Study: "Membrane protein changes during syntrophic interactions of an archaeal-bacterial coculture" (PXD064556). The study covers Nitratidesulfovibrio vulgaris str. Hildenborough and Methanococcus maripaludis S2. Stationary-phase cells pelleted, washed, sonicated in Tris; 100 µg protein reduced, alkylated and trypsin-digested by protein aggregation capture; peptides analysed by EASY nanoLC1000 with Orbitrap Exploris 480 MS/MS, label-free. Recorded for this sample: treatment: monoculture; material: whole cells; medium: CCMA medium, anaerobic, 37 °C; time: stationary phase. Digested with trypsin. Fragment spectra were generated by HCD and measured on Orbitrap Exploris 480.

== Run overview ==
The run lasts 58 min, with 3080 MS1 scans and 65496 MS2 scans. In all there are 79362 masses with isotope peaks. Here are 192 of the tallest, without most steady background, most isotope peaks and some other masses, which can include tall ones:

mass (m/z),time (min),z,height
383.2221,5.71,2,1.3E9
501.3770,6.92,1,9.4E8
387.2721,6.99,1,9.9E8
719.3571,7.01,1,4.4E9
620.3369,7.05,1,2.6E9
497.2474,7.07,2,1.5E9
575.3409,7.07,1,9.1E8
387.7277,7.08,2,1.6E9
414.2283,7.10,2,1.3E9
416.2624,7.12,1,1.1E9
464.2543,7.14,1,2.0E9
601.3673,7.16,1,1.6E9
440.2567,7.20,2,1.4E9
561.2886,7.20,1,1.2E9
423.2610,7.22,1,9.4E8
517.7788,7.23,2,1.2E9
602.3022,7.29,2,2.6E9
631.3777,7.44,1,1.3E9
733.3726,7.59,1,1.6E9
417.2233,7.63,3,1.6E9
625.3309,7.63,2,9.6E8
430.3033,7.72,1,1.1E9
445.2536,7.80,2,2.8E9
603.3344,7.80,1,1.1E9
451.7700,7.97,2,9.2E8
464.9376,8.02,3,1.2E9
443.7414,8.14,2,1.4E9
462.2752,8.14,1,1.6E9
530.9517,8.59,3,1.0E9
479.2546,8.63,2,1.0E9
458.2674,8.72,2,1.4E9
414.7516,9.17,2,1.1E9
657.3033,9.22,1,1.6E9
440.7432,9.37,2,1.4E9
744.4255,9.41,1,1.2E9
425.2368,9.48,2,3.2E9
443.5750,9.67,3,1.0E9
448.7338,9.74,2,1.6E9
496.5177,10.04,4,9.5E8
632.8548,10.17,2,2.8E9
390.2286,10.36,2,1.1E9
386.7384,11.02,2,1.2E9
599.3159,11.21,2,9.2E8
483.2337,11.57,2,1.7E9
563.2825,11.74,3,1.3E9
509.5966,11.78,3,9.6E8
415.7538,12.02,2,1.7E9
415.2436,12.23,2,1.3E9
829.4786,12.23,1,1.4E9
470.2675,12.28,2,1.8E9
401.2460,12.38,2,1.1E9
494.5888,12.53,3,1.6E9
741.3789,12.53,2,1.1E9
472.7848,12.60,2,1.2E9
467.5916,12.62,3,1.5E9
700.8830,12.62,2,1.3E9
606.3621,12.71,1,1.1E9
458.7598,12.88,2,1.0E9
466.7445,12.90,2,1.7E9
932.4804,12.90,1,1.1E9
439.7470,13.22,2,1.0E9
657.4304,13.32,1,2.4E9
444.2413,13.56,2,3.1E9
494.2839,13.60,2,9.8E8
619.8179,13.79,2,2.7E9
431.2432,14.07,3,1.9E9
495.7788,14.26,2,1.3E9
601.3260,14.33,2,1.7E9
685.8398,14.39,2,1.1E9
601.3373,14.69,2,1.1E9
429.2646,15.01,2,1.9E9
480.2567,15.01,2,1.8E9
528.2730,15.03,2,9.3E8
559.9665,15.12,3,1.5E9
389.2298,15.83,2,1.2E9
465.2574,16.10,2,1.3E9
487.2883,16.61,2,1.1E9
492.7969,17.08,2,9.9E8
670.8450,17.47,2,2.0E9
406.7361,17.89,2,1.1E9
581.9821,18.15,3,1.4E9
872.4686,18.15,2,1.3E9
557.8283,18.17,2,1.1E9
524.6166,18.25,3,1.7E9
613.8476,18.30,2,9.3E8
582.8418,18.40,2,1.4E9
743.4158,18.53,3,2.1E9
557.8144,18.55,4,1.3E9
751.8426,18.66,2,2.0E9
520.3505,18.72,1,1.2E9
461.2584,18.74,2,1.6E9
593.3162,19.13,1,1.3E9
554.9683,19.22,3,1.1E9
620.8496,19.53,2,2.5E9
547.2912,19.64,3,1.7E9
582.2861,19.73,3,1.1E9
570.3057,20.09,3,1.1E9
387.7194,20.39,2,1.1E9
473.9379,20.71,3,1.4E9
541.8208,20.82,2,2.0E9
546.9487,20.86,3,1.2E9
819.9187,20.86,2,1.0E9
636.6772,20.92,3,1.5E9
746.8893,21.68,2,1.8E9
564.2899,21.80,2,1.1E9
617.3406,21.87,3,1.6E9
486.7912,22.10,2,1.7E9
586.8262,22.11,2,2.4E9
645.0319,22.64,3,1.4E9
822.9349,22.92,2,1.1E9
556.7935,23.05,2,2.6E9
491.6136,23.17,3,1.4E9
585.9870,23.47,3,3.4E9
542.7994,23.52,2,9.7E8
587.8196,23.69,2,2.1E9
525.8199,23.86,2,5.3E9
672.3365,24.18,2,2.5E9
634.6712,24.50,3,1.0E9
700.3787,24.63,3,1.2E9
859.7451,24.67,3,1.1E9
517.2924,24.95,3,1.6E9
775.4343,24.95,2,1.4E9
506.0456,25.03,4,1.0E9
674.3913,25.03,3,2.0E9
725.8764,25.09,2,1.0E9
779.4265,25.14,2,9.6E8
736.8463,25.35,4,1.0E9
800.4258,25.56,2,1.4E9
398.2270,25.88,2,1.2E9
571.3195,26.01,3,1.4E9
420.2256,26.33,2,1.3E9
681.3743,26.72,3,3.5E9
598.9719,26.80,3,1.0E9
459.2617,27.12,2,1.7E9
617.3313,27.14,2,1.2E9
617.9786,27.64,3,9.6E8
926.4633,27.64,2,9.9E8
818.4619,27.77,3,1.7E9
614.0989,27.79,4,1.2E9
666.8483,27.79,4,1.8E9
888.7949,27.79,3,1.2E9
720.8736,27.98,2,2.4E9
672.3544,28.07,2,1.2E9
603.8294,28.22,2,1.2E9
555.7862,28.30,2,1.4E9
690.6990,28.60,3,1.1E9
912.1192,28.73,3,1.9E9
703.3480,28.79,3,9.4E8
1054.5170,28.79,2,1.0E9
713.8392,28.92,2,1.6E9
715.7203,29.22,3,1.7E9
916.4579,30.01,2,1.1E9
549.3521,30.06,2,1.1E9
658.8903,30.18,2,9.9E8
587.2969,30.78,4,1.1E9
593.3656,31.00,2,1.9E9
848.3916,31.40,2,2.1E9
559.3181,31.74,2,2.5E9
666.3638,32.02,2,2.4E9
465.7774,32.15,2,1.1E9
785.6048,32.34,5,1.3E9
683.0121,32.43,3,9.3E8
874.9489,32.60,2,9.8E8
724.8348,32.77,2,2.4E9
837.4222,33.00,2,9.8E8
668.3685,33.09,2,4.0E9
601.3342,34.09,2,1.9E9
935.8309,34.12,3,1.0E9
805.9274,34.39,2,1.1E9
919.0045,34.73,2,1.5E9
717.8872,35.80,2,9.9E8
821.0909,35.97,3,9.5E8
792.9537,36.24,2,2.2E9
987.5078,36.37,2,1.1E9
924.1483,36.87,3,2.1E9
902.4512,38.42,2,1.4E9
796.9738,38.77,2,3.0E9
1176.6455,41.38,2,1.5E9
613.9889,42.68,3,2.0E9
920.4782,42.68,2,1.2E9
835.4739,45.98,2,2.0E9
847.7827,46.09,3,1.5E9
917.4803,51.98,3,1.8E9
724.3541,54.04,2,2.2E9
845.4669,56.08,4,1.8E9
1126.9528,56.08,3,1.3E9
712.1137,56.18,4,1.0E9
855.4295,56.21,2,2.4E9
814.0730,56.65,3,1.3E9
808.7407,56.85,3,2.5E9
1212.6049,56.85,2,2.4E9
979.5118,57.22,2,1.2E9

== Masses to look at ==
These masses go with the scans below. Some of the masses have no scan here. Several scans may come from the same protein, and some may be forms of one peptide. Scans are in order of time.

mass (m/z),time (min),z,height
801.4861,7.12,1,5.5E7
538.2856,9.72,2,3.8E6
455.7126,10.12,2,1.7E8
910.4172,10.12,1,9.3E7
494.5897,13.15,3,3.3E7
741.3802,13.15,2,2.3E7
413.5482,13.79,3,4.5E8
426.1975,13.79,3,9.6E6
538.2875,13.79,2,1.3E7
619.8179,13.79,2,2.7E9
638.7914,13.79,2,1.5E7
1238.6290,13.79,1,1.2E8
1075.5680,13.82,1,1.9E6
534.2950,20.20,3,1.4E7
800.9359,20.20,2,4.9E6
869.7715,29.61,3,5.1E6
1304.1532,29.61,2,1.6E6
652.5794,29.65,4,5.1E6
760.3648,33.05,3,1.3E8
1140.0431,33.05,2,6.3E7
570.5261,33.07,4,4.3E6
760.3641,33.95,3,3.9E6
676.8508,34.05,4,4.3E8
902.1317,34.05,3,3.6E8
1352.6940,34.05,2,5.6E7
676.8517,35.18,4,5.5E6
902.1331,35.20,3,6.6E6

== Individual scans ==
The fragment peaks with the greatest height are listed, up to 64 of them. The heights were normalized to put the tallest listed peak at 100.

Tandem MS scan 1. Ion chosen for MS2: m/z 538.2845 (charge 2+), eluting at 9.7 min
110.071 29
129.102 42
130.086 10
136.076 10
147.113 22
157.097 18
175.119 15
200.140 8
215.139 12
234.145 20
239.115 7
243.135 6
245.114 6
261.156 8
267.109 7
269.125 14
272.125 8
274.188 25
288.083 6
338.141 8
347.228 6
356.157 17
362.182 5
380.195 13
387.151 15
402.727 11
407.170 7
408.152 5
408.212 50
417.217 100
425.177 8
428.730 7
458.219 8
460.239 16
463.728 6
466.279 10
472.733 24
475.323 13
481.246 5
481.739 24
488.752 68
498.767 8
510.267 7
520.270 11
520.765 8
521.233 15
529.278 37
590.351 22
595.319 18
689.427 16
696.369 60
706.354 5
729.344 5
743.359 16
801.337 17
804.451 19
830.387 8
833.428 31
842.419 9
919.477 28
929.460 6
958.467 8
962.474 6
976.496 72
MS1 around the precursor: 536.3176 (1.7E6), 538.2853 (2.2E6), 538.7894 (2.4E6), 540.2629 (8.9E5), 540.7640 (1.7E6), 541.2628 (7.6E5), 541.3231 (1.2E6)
Peptide call: VGDDVDKISK
Confidence: high, 99%
Protein: S-layer protein (slp, Q6M088)
Peak labels: y9 = 976.50; y9(2+) = 488.75; a2 = 129.10; parent-18(2+) = 529.28; y8 = 919.48; y5 = 590.35; y1 = 147.11; y2 = 234.15; y7 = 804.45; b2 = 157.10; y8(2+) = 460.24; y6 = 689.43; b4 = 387.15; y4 = 475.32; y7(2+) = 402.73; y1-17 = 130.09; b8 = 842.42; b3 = 272.13; b9 = 929.46; internal GDD = 288.08; y3 = 347.23; b7 = 729.34

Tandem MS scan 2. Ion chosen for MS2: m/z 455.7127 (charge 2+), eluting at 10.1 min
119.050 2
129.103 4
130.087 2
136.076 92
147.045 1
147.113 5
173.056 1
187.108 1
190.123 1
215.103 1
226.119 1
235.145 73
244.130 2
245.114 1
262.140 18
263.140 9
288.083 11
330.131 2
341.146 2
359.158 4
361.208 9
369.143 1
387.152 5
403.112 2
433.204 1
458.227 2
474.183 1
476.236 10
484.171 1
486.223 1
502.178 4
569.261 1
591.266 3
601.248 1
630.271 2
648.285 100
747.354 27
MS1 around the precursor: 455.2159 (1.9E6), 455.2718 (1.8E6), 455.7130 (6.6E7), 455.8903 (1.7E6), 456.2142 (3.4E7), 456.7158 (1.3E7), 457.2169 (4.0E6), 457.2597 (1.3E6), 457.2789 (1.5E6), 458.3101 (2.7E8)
Peptide call: YVGDDVDK
Confidence: high, 99%
Protein: S-layer protein (slp, Q6M088)
Peak labels: y6 = 648.29; immonium Y = 136.08; a2 = 235.15; y7 = 747.35; y2 = 262.14; internal GDD = 288.08; y4 = 476.24; b2 = 263.14; y3 = 361.21; y1 = 147.11; internal VGDD = 387.15; y1-18 = 129.10; y5 = 591.27; y1-17 = 130.09; y6-18 = 630.27; y4-18 = 458.23; y2-18 = 244.13; internal DDV = 330.13; internal DV = 215.10; y2-17 = 245.11; internal DV-28 = 187.11; internal GD = 173.06

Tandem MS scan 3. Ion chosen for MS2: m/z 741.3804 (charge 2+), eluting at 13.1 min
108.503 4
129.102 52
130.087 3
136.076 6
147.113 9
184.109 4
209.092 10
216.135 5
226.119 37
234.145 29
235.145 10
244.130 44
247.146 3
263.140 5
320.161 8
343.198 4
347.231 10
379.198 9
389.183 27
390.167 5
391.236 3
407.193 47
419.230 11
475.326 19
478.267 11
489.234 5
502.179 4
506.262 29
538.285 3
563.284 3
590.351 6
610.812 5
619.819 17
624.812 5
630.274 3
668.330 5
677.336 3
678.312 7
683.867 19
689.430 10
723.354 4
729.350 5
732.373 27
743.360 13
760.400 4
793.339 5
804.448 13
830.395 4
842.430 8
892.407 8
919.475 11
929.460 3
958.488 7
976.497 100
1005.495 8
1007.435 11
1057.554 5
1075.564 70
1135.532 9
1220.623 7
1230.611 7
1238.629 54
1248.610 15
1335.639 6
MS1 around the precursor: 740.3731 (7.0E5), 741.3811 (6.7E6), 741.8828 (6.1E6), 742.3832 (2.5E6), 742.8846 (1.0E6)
Peptide call: YVGDDVDKISKDK
Confidence: high, 99%
Protein: S-layer protein (slp, Q6M088)
Peak labels: y1-18 = 129.10; y2-18 = 244.13; parent-18(2+) = 732.37; a2 = 235.15; y1 = 147.11; b9 = 1005.50; b8 = 892.41; b3 = 320.16; b11 = 1220.62; y5 = 590.35; immonium Y = 136.08; b12 = 1335.64; b11(2+) = 610.81; b12(2+) = 668.33; b2 = 263.14; y1-17 = 130.09

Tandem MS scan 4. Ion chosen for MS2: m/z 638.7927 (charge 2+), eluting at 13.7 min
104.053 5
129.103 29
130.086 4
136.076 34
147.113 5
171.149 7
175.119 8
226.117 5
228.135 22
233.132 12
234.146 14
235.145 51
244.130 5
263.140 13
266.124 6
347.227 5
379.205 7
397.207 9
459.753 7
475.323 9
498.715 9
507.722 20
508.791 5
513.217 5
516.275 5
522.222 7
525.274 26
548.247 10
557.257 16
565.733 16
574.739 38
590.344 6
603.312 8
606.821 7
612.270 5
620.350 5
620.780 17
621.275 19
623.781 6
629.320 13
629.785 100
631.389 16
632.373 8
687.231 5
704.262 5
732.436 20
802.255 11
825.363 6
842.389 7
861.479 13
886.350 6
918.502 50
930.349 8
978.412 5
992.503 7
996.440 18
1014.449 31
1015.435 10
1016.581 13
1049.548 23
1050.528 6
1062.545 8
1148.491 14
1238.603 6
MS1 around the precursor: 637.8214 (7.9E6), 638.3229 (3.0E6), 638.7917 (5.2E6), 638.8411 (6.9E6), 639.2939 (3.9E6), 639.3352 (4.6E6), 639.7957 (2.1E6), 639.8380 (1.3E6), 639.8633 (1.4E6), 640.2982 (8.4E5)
Compared with scan 1, the neutral mass is about 201.02 Da heavier. The peaks in common include that scan's y1, y2, y3, y4 and y5. Moved by the same mass: scan 1's b7 to 930.35 (b8 here).
Peptide call: YVGDDVDKISK with a calcium ion in place of two protons (+37.947 Da) (unlocalised)
Confidence: fairly high, 90%
Protein: S-layer protein (slp, Q6M088)
Peak labels: parent-18(2+) = 629.79; a2 = 235.15; immonium Y = 136.08; y9 = 1014.45; y1-18 = 129.10; y9(2+) = 507.72; y9-18 = 996.44; b10(2+) = 565.73; y10(2+) = 557.26; y2 = 234.15; b2 = 263.14; b7 = 802.26; y10-18(2+) = 548.25; y4 = 475.32; y9-18(2+) = 498.72; b8 = 930.35; b9(2+) = 522.22; y7 = 842.39; y5 = 590.34; y7-17 = 825.36; b9-18(2+) = 513.22; y1 = 147.11; y3 = 347.23; b6 = 687.23; internal DK = 244.13; y1-17 = 130.09

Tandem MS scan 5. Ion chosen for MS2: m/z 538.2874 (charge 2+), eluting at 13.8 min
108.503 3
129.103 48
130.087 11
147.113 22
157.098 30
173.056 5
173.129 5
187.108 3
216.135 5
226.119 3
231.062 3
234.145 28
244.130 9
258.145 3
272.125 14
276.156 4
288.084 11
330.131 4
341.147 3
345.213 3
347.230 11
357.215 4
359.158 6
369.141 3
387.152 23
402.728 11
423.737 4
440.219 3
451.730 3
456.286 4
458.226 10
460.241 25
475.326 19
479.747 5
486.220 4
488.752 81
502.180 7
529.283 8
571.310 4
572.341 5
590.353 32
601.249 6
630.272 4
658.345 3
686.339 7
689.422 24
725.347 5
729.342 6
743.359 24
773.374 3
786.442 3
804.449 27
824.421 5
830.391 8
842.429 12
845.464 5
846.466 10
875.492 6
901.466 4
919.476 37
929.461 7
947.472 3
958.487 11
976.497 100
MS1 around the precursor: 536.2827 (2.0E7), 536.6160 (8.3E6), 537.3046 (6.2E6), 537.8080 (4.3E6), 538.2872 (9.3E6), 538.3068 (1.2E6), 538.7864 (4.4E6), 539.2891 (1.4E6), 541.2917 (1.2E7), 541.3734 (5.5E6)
The same precursor as scan 1, but 4 min later. Shared peaks include that scan's y5, y6, y7, y7(2+), y8, y8(2+), y9 and y9(2+).
Peptide call: VGDDVDKISK
Confidence: high, 99%
Protein: S-layer protein (slp, Q6M088)
Peak labels: y9 = 976.50; y9(2+) = 488.75; a2 = 129.10; y8 = 919.48; y5 = 590.35; b2 = 157.10; y2 = 234.15; y7 = 804.45; y8(2+) = 460.24; y6 = 689.42; b4 = 387.15; y1 = 147.11; y4 = 475.33; b3 = 272.13; b8 = 842.43; y9-18 = 958.49; y3 = 347.23; y1-17 = 130.09; internal GDD = 288.08; y7(2+) = 402.73; a5 = 458.23; a3 = 244.13; parent-18(2+) = 529.28; b9 = 929.46; b6 = 601.25; b7 = 729.34; a4 = 359.16; y9-18(2+) = 479.75; y2-18 = 216.14; b8-18 = 824.42; internal GD = 173.06; y5-18 = 572.34; y8-18 = 901.47; internal DKI = 357.22; b5 = 486.22; internal VDKI = 456.29; internal DDV = 330.13; y6(2+) = 345.21; internal DD = 231.06; y7-18 = 786.44; b4-18 = 369.14; y8-17(2+) = 451.73

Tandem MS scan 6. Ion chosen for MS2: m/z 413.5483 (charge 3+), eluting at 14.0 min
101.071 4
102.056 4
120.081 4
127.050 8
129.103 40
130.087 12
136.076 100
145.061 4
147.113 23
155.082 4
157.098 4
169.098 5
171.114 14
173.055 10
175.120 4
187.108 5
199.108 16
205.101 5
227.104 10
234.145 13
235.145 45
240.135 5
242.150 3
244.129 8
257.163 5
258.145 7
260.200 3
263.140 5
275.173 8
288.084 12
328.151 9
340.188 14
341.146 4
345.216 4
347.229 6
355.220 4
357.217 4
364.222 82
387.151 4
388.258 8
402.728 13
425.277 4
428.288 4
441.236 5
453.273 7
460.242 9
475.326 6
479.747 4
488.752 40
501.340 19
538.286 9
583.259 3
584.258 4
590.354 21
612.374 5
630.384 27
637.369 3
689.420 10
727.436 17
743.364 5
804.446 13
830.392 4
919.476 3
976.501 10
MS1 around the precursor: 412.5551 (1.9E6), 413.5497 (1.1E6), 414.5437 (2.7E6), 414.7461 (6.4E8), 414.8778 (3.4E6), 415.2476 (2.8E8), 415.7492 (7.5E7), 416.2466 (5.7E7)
Relative to scan 4, the neutral mass is about 37.95 Da lighter. The peaks in common include that scan's b2, y1, y2, y3, y4 and y5. Shifted by that mass, divided by the ion's charge: that scan's y7 to 804.45, y9 to 976.50, y9(2+) to 488.75, y10(2+) to 538.29.
Peptide call: YVGDDVDKISK
Confidence: high, 99%
Protein: S-layer protein (slp, Q6M088)
Peak labels: immonium Y = 136.08; a2 = 235.15; y1-18 = 129.10; y9(2+) = 488.75; y1 = 147.11; y5 = 590.35; y2 = 234.15; y7(2+) = 402.73; y7 = 804.45; y1-17 = 130.09; internal GDD = 288.08; y6 = 689.42; y9 = 976.50; internal GD = 173.06; y8(2+) = 460.24; y10(2+) = 538.29; internal DK = 244.13; y4 = 475.33; y3 = 347.23; b2 = 263.14; internal VG = 157.10; internal GD-28 = 145.06; internal VGDD = 387.15; y6(2+) = 345.22; internal DKI = 357.22; y9-18(2+) = 479.75; y8 = 919.48

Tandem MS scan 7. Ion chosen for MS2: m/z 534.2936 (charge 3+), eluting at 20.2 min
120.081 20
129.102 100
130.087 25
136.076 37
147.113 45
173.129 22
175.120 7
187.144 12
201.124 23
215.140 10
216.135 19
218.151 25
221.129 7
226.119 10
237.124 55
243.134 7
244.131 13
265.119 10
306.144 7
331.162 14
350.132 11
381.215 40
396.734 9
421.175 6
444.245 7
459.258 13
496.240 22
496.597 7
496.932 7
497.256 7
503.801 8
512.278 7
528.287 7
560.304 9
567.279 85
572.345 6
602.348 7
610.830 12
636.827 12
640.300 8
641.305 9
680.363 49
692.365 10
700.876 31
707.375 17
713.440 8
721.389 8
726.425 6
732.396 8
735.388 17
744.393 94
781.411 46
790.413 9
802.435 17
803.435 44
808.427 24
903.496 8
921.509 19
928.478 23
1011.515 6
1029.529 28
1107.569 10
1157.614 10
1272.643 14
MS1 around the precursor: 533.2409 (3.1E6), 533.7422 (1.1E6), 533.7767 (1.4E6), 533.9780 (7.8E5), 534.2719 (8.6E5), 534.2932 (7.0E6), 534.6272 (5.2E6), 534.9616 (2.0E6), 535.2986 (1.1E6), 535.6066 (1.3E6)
Peptide call: ISKDKTFTIADYAK
Confidence: high, 99%
Protein: S-layer protein (slp, Q6M088)
Peak labels: y1-18 = 129.10; y13(2+) = 744.39; y5 = 567.28; y6 = 680.36; y7 = 781.41; y1 = 147.11; b7-17 = 803.44; y3 = 381.22; immonium Y = 136.08; y12(2+) = 700.88; y9 = 1029.53; y1-17 = 130.09; y2 = 218.15; y8 = 928.48; b2 = 201.12; y4 = 496.24; a2 = 173.13; immonium F = 120.08; internal SK = 216.14; b8 = 921.51; y13-18(2+) = 735.39; y11 = 1272.64; internal SKD = 331.16; internal SKDK = 459.26; internal KD = 244.13; b11(2+) = 610.83; internal TI-28 = 187.14; y11(2+) = 636.83; y10 = 1157.61; b12(2+) = 692.37; internal TI = 215.14; b8-18 = 903.50; y13(3+) iso1 = 496.93; b4 = 444.25; parent-18(3+) = 528.29; y13(3+) = 496.60; internal ADYA = 421.18; y9-18 = 1011.52; b5 = 572.35

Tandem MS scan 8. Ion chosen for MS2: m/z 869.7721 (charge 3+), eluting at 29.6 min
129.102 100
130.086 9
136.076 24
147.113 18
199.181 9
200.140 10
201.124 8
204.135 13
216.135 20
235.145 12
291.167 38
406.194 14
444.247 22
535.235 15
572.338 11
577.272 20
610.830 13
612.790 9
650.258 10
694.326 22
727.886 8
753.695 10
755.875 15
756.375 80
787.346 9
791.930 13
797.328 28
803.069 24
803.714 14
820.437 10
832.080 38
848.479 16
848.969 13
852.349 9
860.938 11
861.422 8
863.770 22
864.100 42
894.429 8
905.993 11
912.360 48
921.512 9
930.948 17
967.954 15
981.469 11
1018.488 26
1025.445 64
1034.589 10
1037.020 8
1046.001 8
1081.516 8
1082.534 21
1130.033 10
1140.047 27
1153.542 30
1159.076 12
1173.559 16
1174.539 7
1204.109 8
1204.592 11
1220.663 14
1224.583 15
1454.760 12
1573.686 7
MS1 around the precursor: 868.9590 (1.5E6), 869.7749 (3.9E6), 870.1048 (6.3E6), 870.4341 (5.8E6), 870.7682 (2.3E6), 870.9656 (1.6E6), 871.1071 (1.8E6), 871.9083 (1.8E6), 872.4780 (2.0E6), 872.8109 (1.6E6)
Compared with scan 7, this peptide measures about 1006.44 Da heavier. Recurring here: that scan's b2, b4, b5, b8, b11(2+) and y1. Shifted by that mass, divided by the ion's charge: that scan's y2 to 1224.58 (y11 here), y5 to 1573.69 (y14 here), y11(2+) to 1140.05 (y20(2+) here), y12(2+) to 1204.11 (y21(2+) here).
Peptide call: ISKDKTFTIADYAKLDFDEDSGK
Confidence: high, 99%
Protein: S-layer protein (slp, Q6M088)
Peak labels: y1-18 = 129.10; y9 = 1025.45; y8 = 912.36; parent-17(3+) = 864.10; y3 = 291.17; y10 = 1153.54; y7 = 797.33; y20(2+) = 1140.05; y18(2+) = 1018.49; immonium Y = 136.08; y12(2+) = 694.33; parent-18(3+) = 863.77; b4 = 444.25; y19(2+) = 1082.53; internal SK = 216.14; y10(2+) = 577.27; y1 = 147.11; b15(2+) = 848.48; y17(2+) = 967.95; y5 = 535.24; y11 = 1224.58; y4 = 406.19; b11 = 1220.66; b11(2+) = 610.83; y2 = 204.14; b14(2+) = 791.93; b20(2+) = 1159.08; b13 = 1454.76; b5 = 572.34; b16(2+) = 905.99; b9 = 1034.59; y6 = 650.26; internal AK = 200.14; b8 = 921.51; y1-17 = 130.09; y14(2+) = 787.35; y11(2+) = 612.79; b18(2+) = 1037.02; b2 = 201.12; b13(2+) = 727.89; y16(2+) = 894.43; y21(2+) = 1204.11; y14 = 1573.69

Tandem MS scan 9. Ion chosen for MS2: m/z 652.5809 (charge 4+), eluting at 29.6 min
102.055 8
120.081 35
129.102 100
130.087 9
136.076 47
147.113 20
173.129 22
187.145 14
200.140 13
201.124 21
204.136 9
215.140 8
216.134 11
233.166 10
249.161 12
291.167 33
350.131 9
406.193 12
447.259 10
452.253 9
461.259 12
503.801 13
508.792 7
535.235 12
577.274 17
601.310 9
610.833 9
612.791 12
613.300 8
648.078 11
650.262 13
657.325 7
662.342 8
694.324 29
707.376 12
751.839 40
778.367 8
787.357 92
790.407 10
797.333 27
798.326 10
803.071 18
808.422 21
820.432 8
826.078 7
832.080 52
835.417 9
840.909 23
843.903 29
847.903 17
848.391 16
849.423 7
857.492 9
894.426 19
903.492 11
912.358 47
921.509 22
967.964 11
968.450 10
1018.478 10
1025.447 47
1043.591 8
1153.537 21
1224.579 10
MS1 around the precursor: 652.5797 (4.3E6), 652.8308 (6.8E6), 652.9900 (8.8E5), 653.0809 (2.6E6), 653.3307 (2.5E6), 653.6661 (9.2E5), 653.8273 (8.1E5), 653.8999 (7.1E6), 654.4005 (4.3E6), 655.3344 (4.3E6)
Same neutral mass as scan 8, at another charge and at about the same time. The peaks in common include scan 8's y10(2+), y11, y11(2+), y12(2+), y14(2+), y16(2+), y17(2+) and y18(2+).
Peptide call: ISKDKTFTIADYAKLDFDEDSGK
Confidence: high, 99%
Protein: S-layer protein (slp, Q6M088)
Peak labels: y1-18 = 129.10; y14(2+) = 787.36; y22(3+) = 832.08; y9 = 1025.45; immonium Y = 136.08; y8 = 912.36; y13(2+) = 751.84; immonium F = 120.08; y3 = 291.17; y12(2+) = 694.32; y15(2+) = 843.90; y7 = 797.33; b8 = 921.51; a2 = 173.13; y10 = 1153.54; b2 = 201.12; y1 = 147.11; y16(2+) = 894.43; y21(3+) = 803.07; y10(2+) = 577.27; internal TI-28 = 187.15; internal AK = 200.14; y6 = 650.26; y5 = 535.24; y11(2+) = 612.79; b8(2+) = 461.26; y4 = 406.19; b8-18 = 903.49; parent-18(4+) = 648.08; y17(2+) = 967.96; internal SK = 216.13; y18(2+) = 1018.48; y11 = 1224.58; y1-17 = 130.09; y2 = 204.14; b11(2+) = 610.83; b8-18(2+) = 452.25; immonium E = 102.06; internal TI = 215.14; b9-18(2+) = 508.79

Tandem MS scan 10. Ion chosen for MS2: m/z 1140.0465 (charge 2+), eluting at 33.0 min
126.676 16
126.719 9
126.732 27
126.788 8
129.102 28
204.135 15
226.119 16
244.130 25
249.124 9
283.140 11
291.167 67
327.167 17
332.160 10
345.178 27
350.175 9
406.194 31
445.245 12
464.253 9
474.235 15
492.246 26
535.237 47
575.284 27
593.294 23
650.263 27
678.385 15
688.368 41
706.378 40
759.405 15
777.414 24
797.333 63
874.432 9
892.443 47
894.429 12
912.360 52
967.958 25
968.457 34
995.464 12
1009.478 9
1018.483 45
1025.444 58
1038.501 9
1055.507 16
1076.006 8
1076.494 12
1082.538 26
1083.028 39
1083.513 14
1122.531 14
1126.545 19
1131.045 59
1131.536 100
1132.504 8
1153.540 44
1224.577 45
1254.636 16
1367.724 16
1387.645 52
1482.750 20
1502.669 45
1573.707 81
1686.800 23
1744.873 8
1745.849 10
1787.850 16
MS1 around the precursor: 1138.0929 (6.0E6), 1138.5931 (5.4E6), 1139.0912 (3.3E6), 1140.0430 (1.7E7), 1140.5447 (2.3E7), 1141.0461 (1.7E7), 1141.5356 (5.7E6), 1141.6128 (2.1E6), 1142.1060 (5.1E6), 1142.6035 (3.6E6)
Relative to scan 8, this peptide measures about 328.22 Da lighter. Recurring here: that scan's y9, y10, y11, y14, y16(2+), y17(2+), y18(2+) and y19(2+). Shifted by that mass: scan 8's b5 to 244.13 (b2 here), b8 to 593.29 (b5 here), b9 to 706.38 (b6 here), b11 to 892.44 (b8 here), b13 to 1126.55 (b10 here).
Peptide call: DKTFTIADYAKLDFDEDSGK
Confidence: high, 99%
Protein: S-layer protein (slp, Q6M088)
Peak labels: parent-17(2+) = 1131.54; y14 = 1573.71; y3 = 291.17; y7 = 797.33; parent-18(2+) = 1131.05; y9 = 1025.44; y12 = 1387.65; y8 = 912.36; y5 = 535.24; b8 = 892.44; y11 = 1224.58; y18(2+) = 1018.48; y13 = 1502.67; y10 = 1153.54; b6-18 = 688.37; b6 = 706.38; y17(2+) iso1 = 968.46; y4 = 406.19; y1-18 = 129.10; b3 = 345.18; y6 = 650.26; b5-18 = 575.28; y19(2+) = 1082.54; b4 = 492.25; b2 = 244.13; y17(2+) = 967.96; b7 = 777.41; y15 = 1686.80; b5 = 593.29; b13 = 1482.75; b10 = 1126.55; b3-18 = 327.17; y16 = 1787.85; b11 = 1254.64; b2-18 = 226.12; b9 = 1055.51; b12 = 1367.72; y2 = 204.14; b4-18 = 474.24; b7-18 = 759.41; a6 = 678.39; y16(2+) = 894.43; internal TFT-18 = 332.16; a4 = 464.25; internal TFT = 350.18; y18-18(2+) = 1009.48; b8-18 = 874.43; internal TF = 249.12

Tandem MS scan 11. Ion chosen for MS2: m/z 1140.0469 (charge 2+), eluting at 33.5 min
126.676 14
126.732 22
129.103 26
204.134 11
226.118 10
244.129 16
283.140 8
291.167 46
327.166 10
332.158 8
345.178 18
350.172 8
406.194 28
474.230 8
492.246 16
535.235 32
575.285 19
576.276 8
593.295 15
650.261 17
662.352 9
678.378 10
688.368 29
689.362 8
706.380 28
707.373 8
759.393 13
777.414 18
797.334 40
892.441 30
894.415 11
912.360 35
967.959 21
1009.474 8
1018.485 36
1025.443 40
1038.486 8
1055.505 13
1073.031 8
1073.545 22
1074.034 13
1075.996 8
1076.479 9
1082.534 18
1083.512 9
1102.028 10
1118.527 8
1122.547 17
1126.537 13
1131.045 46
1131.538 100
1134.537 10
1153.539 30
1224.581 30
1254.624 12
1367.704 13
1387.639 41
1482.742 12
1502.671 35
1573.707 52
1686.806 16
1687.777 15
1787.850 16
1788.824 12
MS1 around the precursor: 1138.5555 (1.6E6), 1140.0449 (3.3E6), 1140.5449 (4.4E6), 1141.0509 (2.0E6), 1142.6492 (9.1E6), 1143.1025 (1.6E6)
Same precursor as scan 10. Recurring here: that scan's y13, y14, y15, y16, y16(2+), y17(2+), y18(2+) and y19(2+).
Peptide call: DKTFTIADYAKLDFDEDSGK
Confidence: high, 99%
Protein: S-layer protein (slp, Q6M088)
Peak labels: parent-17(2+) = 1131.54; y14 = 1573.71; parent-18(2+) = 1131.05; y3 = 291.17; y12 = 1387.64; y7 = 797.33; y9 = 1025.44; y18(2+) = 1018.49; y8 = 912.36; y13 = 1502.67; y5 = 535.24; y10 = 1153.54; y11 = 1224.58; b8 = 892.44; b6-18 = 688.37; y4 = 406.19; b6 = 706.38; y1-18 = 129.10; y17(2+) = 967.96; b5-18 = 575.29; b7 = 777.41; b3 = 345.18; y19(2+) = 1082.53; y6 = 650.26; y15 = 1686.81; y16 = 1787.85; b4 = 492.25; b2 = 244.13; b5 = 593.30; b12 = 1367.70; b10 = 1126.54; b9 = 1055.51; b13 = 1482.74; b11 = 1254.62; y2 = 204.13; y16(2+) = 894.42; b3-18 = 327.17; b2-18 = 226.12; internal TFT = 350.17; b6-17 = 689.36; internal TFT-18 = 332.16; b18(2+) = 1038.49; b5-17 = 576.28; b4-18 = 474.23; y18-18(2+) = 1009.47

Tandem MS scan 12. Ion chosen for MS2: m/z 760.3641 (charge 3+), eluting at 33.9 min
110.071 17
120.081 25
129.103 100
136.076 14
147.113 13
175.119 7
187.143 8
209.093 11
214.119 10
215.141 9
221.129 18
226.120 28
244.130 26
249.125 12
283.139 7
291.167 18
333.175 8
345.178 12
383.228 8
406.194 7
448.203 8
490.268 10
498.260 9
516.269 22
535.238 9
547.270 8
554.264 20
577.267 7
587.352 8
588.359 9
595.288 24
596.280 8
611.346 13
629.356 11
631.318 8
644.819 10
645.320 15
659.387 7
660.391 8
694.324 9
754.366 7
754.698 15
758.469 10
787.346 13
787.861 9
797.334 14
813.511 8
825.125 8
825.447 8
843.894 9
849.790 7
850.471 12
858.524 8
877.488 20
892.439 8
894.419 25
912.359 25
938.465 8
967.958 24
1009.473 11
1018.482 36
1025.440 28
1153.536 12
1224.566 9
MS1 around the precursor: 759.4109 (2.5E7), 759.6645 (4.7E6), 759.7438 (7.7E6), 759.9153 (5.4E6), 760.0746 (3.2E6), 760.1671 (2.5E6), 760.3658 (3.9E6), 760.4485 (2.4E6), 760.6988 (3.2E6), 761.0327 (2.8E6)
The same neutral mass as scan 10, in a different charge state. Shared peaks include scan 10's y7, y8, y9, y10, y11, y16(2+), y17(2+) and y18(2+).
Peptide call: DKTFTIADYAKLDFDEDSGK
Confidence: high, 99%
Protein: S-layer protein (slp, Q6M088)
Peak labels: y1-18 = 129.10; y18(2+) = 1018.48; b2-18 = 226.12; y9 = 1025.44; b2 = 244.13; y16(2+) = 894.42; immonium F = 120.08; y8 = 912.36; y17(2+) = 967.96; internal TF-28 = 221.13; y3 = 291.17; parent-17(3+) = 754.70; immonium Y = 136.08; y7 = 797.33; y1 = 147.11; y14(2+) = 787.35; y10 = 1153.54; b3 = 345.18; internal TF = 249.13; y18-18(2+) = 1009.47; y11 = 1224.57; y5 = 535.24; y15(2+) = 843.89; y12(2+) = 694.32; internal TI = 215.14; internal TI-28 = 187.14; b8 = 892.44; parent-18(3+) = 754.37; y4 = 406.19; y10(2+) = 577.27

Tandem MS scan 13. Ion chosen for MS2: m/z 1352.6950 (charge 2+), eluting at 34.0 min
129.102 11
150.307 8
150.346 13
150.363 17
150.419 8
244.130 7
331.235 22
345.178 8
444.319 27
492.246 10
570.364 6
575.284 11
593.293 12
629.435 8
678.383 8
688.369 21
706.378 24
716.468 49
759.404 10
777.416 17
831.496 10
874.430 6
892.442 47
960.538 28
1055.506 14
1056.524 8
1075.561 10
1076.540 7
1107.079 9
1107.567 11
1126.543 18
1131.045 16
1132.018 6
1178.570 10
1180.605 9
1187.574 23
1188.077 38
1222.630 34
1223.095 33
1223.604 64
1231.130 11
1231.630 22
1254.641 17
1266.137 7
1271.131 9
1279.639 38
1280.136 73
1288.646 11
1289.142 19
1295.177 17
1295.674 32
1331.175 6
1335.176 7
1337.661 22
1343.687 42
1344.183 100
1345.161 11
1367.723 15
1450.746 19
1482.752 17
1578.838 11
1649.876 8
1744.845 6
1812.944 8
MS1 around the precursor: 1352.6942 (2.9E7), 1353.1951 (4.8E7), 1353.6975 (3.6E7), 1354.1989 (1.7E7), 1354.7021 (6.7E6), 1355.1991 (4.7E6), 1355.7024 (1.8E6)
Against scan 11, the neutral mass is about 425.30 Da heavier. Recurring here: that scan's b6, b7, b8, b9, b10, b11, b12 and b13. Shifted by that mass: scan 11's y2 to 629.44 (y6 here), y3 to 716.47 (y7 here), y4 to 831.50 (y8 here), y5 to 960.54 (y9 here), y6 to 1075.56 (y10 here).
Peptide call: DKTFTIADYAKLDFDEDSGKIALK
Confidence: high, 99%
Protein: S-layer protein (slp, Q6M088)
Peak labels: parent-17(2+) = 1344.18; b23(2+) iso1 = 1280.14; b22(2+) iso1 = 1223.60; y7 = 716.47; b8 = 892.44; parent-18(2+) = 1343.69; b23(2+) = 1279.64; b21(2+) iso1 = 1188.08; y11 = 1222.63; b22(2+) = 1223.10; y23(2+) iso1 = 1295.67; y9 = 960.54; y4 = 444.32; b6 = 706.38; b21(2+) = 1187.57; y22(2+) iso1 = 1231.63; y3 = 331.24; y12 = 1337.66; b6-18 = 688.37; y13 = 1450.75; b10 = 1126.54; b7 = 777.42; b11 = 1254.64; b13 = 1482.75; y23(2+) = 1295.18; b20(2+) = 1131.05; b12 = 1367.72; b9 = 1055.51; b5 = 593.29; y14 = 1578.84; b5-18 = 575.28; y22(2+) = 1231.13; y1-18 = 129.10; b7-18 = 759.40; y8 = 831.50; b21-18(2+) = 1178.57; b4 = 492.25; y10 = 1075.56; y21(2+) = 1180.61; b23-17(2+) = 1271.13; y20(2+) = 1107.08; b3 = 345.18; y15 = 1649.88; y6 = 629.44; a6 = 678.38; y16 = 1812.94; b2 = 244.13; b15 = 1744.85; b8-18 = 874.43

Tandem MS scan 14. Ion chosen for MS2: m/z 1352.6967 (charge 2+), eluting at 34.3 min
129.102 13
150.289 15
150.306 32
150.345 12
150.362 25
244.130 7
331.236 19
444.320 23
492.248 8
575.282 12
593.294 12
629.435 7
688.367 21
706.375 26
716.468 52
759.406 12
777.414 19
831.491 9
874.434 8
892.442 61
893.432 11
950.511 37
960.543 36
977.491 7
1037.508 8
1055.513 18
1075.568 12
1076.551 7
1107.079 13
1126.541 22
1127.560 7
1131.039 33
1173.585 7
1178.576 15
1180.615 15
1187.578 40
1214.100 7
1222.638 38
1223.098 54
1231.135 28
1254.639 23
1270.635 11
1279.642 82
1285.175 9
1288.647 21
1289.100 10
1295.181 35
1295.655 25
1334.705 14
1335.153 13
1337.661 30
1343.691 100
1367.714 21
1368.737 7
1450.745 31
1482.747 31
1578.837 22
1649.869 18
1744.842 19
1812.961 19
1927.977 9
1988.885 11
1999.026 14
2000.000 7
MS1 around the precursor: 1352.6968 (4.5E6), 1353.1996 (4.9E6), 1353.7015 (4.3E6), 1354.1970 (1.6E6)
The same precursor as scan 13 and at about the same time. Recurring here: that scan's y13, y14, y15, y16, y20(2+), y21(2+), y22(2+) and y23(2+).
Peptide call: DKTFTIADYAKLDFDEDSGKIALK
Confidence: high, 99%
Protein: S-layer protein (slp, Q6M088)
Peak labels: parent-18(2+) = 1343.69; b23(2+) = 1279.64; b8 = 892.44; b22(2+) = 1223.10; y7 = 716.47; b21(2+) = 1187.58; y11 = 1222.64; y9 = 960.54; y23(2+) = 1295.18; b20(2+) = 1131.04; y13 = 1450.75; b13 = 1482.75; y12 = 1337.66; y22(2+) = 1231.14; b6 = 706.38; y4 = 444.32; b11 = 1254.64; y14 = 1578.84; b10 = 1126.54; b6-18 = 688.37; b12 = 1367.71; y16 = 1812.96; b7 = 777.41; y3 = 331.24; b15 = 1744.84; y15 = 1649.87; b9 = 1055.51; b21-18(2+) = 1178.58; y21(2+) = 1180.62; y18 = 1999.03; y1-18 = 129.10; y20(2+) = 1107.08; y10 = 1075.57; b5-18 = 575.28; b5 = 593.29; b7-18 = 759.41; b23-18(2+) = 1270.64; b17 = 1988.89; y17 = 1927.98; y8 = 831.49; b8-18 = 874.43; b4 = 492.25; b9-18 = 1037.51; y6 = 629.44; b2 = 244.13; b22-18(2+) = 1214.10

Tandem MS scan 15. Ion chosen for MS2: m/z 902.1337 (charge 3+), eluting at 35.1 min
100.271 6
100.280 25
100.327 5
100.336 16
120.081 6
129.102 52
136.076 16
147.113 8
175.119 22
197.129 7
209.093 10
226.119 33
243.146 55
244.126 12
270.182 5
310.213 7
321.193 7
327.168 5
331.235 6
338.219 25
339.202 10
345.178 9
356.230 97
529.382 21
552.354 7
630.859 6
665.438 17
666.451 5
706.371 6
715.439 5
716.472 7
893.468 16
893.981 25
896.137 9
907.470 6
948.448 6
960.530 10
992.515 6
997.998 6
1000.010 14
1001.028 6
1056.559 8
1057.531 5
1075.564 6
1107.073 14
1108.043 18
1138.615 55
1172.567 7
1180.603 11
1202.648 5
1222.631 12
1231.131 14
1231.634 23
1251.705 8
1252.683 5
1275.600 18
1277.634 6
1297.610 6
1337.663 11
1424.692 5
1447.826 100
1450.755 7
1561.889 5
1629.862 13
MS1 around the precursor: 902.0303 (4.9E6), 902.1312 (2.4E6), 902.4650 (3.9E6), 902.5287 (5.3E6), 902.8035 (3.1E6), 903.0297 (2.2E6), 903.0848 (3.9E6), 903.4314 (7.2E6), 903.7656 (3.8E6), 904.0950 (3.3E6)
Same neutral mass as scan 14, at another charge. The peaks in common include that scan's y9, y10, y11, y12, y13, y20(2+), y21(2+) and y22(2+).
Peptide call: DKTFTIADYAKLDFDEDSGKIALK
Confidence: high, 99%
Protein: S-layer protein (slp, Q6M088)
Peak labels: y1-18 = 129.10; b2-18 = 226.12; y22(2+) iso1 = 1231.63; immonium Y = 136.08; y20(2+) = 1107.07; y22(2+) = 1231.13; y18(2+) = 1000.01; b2 = 244.13; y11 = 1222.63; y12 = 1337.66; y21(2+) = 1180.60; y9 = 960.53; b3 = 345.18; parent-18(3+) = 896.14; y19(2+) = 1056.56; y1 = 147.11; y7 = 716.47; y13 = 1450.76; immonium F = 120.08; y10 = 1075.56; y3 = 331.24; b6 = 706.37; b3-18 = 327.17
Likely interfering peptide: NKIPVIPYYGGILEVK (2+), giving b2 = 243.15; b3 = 356.23; b5 = 552.35; b6 = 665.44; y7 = 715.44; y10 = 1138.62; y11 = 1251.71; y13 = 1447.83

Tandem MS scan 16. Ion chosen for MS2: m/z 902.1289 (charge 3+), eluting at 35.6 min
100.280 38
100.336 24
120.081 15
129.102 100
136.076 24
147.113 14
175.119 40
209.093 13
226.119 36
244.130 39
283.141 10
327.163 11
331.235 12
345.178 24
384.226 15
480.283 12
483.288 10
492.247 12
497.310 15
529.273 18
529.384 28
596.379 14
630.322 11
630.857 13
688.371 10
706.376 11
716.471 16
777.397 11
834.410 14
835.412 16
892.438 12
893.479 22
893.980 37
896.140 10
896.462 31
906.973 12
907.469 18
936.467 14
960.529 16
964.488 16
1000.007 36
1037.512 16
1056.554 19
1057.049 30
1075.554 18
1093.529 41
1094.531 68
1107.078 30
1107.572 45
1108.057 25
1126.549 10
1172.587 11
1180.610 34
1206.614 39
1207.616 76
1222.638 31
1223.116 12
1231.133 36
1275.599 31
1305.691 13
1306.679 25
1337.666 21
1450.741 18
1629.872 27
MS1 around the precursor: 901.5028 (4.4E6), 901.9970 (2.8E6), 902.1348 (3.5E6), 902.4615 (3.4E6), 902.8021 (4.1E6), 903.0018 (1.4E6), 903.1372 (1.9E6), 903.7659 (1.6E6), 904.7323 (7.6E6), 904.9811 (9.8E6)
Same neutral mass as scan 13, at another charge, but 2 min later. Shared peaks include that scan's y9, y10, y11, y12, y13, y20(2+), y21(2+) and y22(2+).
Peptide call: DKTFTIADYAKLDFDEDSGKIALK
Confidence: high, 99%
Protein: S-layer protein (slp, Q6M088)
Peak labels: y1-18 = 129.10; y20(2+) iso1 = 1107.57; b2 = 244.13; b2-18 = 226.12; y18(2+) = 1000.01; y22(2+) = 1231.13; y21(2+) = 1180.61; y11 = 1222.64; parent-17(3+) = 896.46; y19(2+) iso1 = 1057.05; y20(2+) = 1107.08; immonium Y = 136.08; b3 = 345.18; y12 = 1337.67; y19(2+) = 1056.55; y16(2+) iso1 = 907.47; y13 = 1450.74; y10-18(2+) = 529.27; y10 = 1075.55; y7 = 716.47; y9 = 960.53; y17(2+) = 964.49; b9-18 = 1037.51; immonium F = 120.08; y1 = 147.11; y16(2+) = 906.97; b22(2+) = 1223.12; y3 = 331.24; b8 = 892.44; b4 = 492.25; b6 = 706.38; b3-18 = 327.16; parent-18(3+) = 896.14; b6-18 = 688.37; b10 = 1126.55
Likely interfering peptide: LGVNLVIGTTGFTPEQR (2+), giving y1 = 175.12; b4 = 384.23; b5 = 497.31; b6 = 596.38; y5 = 630.32; y7 = 834.41; y10 = 1093.53; y11 = 1206.61; y12 = 1305.69

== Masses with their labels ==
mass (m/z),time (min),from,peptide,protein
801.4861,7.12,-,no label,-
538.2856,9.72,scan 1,VGDDVDKISK,slp
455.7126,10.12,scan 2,YVGDDVDK,slp
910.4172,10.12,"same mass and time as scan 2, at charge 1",YVGDDVDK,slp
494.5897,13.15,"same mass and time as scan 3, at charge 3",YVGDDVDKISKDK,slp
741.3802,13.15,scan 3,YVGDDVDKISKDK,slp
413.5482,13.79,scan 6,YVGDDVDKISK,slp
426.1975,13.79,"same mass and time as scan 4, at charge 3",YVGDDVDKISK + a calcium ion in place of two protons (+37.947 Da) (site open),slp
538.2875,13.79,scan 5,VGDDVDKISK,slp
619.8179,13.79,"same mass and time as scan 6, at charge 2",YVGDDVDKISK,slp
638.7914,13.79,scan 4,"YVGDDVDKISK, carrying a calcium ion in place of two protons (+37.947 Da) at an undetermined site",slp
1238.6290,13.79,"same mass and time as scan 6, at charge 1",YVGDDVDKISK,slp
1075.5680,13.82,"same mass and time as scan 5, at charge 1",VGDDVDKISK,slp
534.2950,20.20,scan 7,ISKDKTFTIADYAK,slp
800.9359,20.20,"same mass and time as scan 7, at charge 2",ISKDKTFTIADYAK,slp
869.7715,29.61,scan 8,ISKDKTFTIADYAKLDFDEDSGK,slp
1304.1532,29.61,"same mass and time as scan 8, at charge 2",ISKDKTFTIADYAKLDFDEDSGK,slp
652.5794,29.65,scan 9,ISKDKTFTIADYAKLDFDEDSGK,slp
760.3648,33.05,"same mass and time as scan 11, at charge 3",DKTFTIADYAKLDFDEDSGK,slp
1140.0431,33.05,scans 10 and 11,DKTFTIADYAKLDFDEDSGK,slp
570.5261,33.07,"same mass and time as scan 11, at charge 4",DKTFTIADYAKLDFDEDSGK,slp
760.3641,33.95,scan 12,DKTFTIADYAKLDFDEDSGK,slp
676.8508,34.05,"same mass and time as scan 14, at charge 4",DKTFTIADYAKLDFDEDSGKIALK,slp
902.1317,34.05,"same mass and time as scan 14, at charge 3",DKTFTIADYAKLDFDEDSGKIALK,slp
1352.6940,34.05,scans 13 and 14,DKTFTIADYAKLDFDEDSGKIALK,slp
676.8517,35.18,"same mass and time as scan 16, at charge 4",DKTFTIADYAKLDFDEDSGKIALK,slp
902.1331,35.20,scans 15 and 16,DKTFTIADYAKLDFDEDSGKIALK,slp

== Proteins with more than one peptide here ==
- Scans 1, 2, 3, 4, 5, 6, 7, 8, 9, 10, 11, 12, 13, 14, 15 and 16: 8 peptides of S-layer protein (slp, Q6M088). These scans cover residues 417-451 of its 575 residues.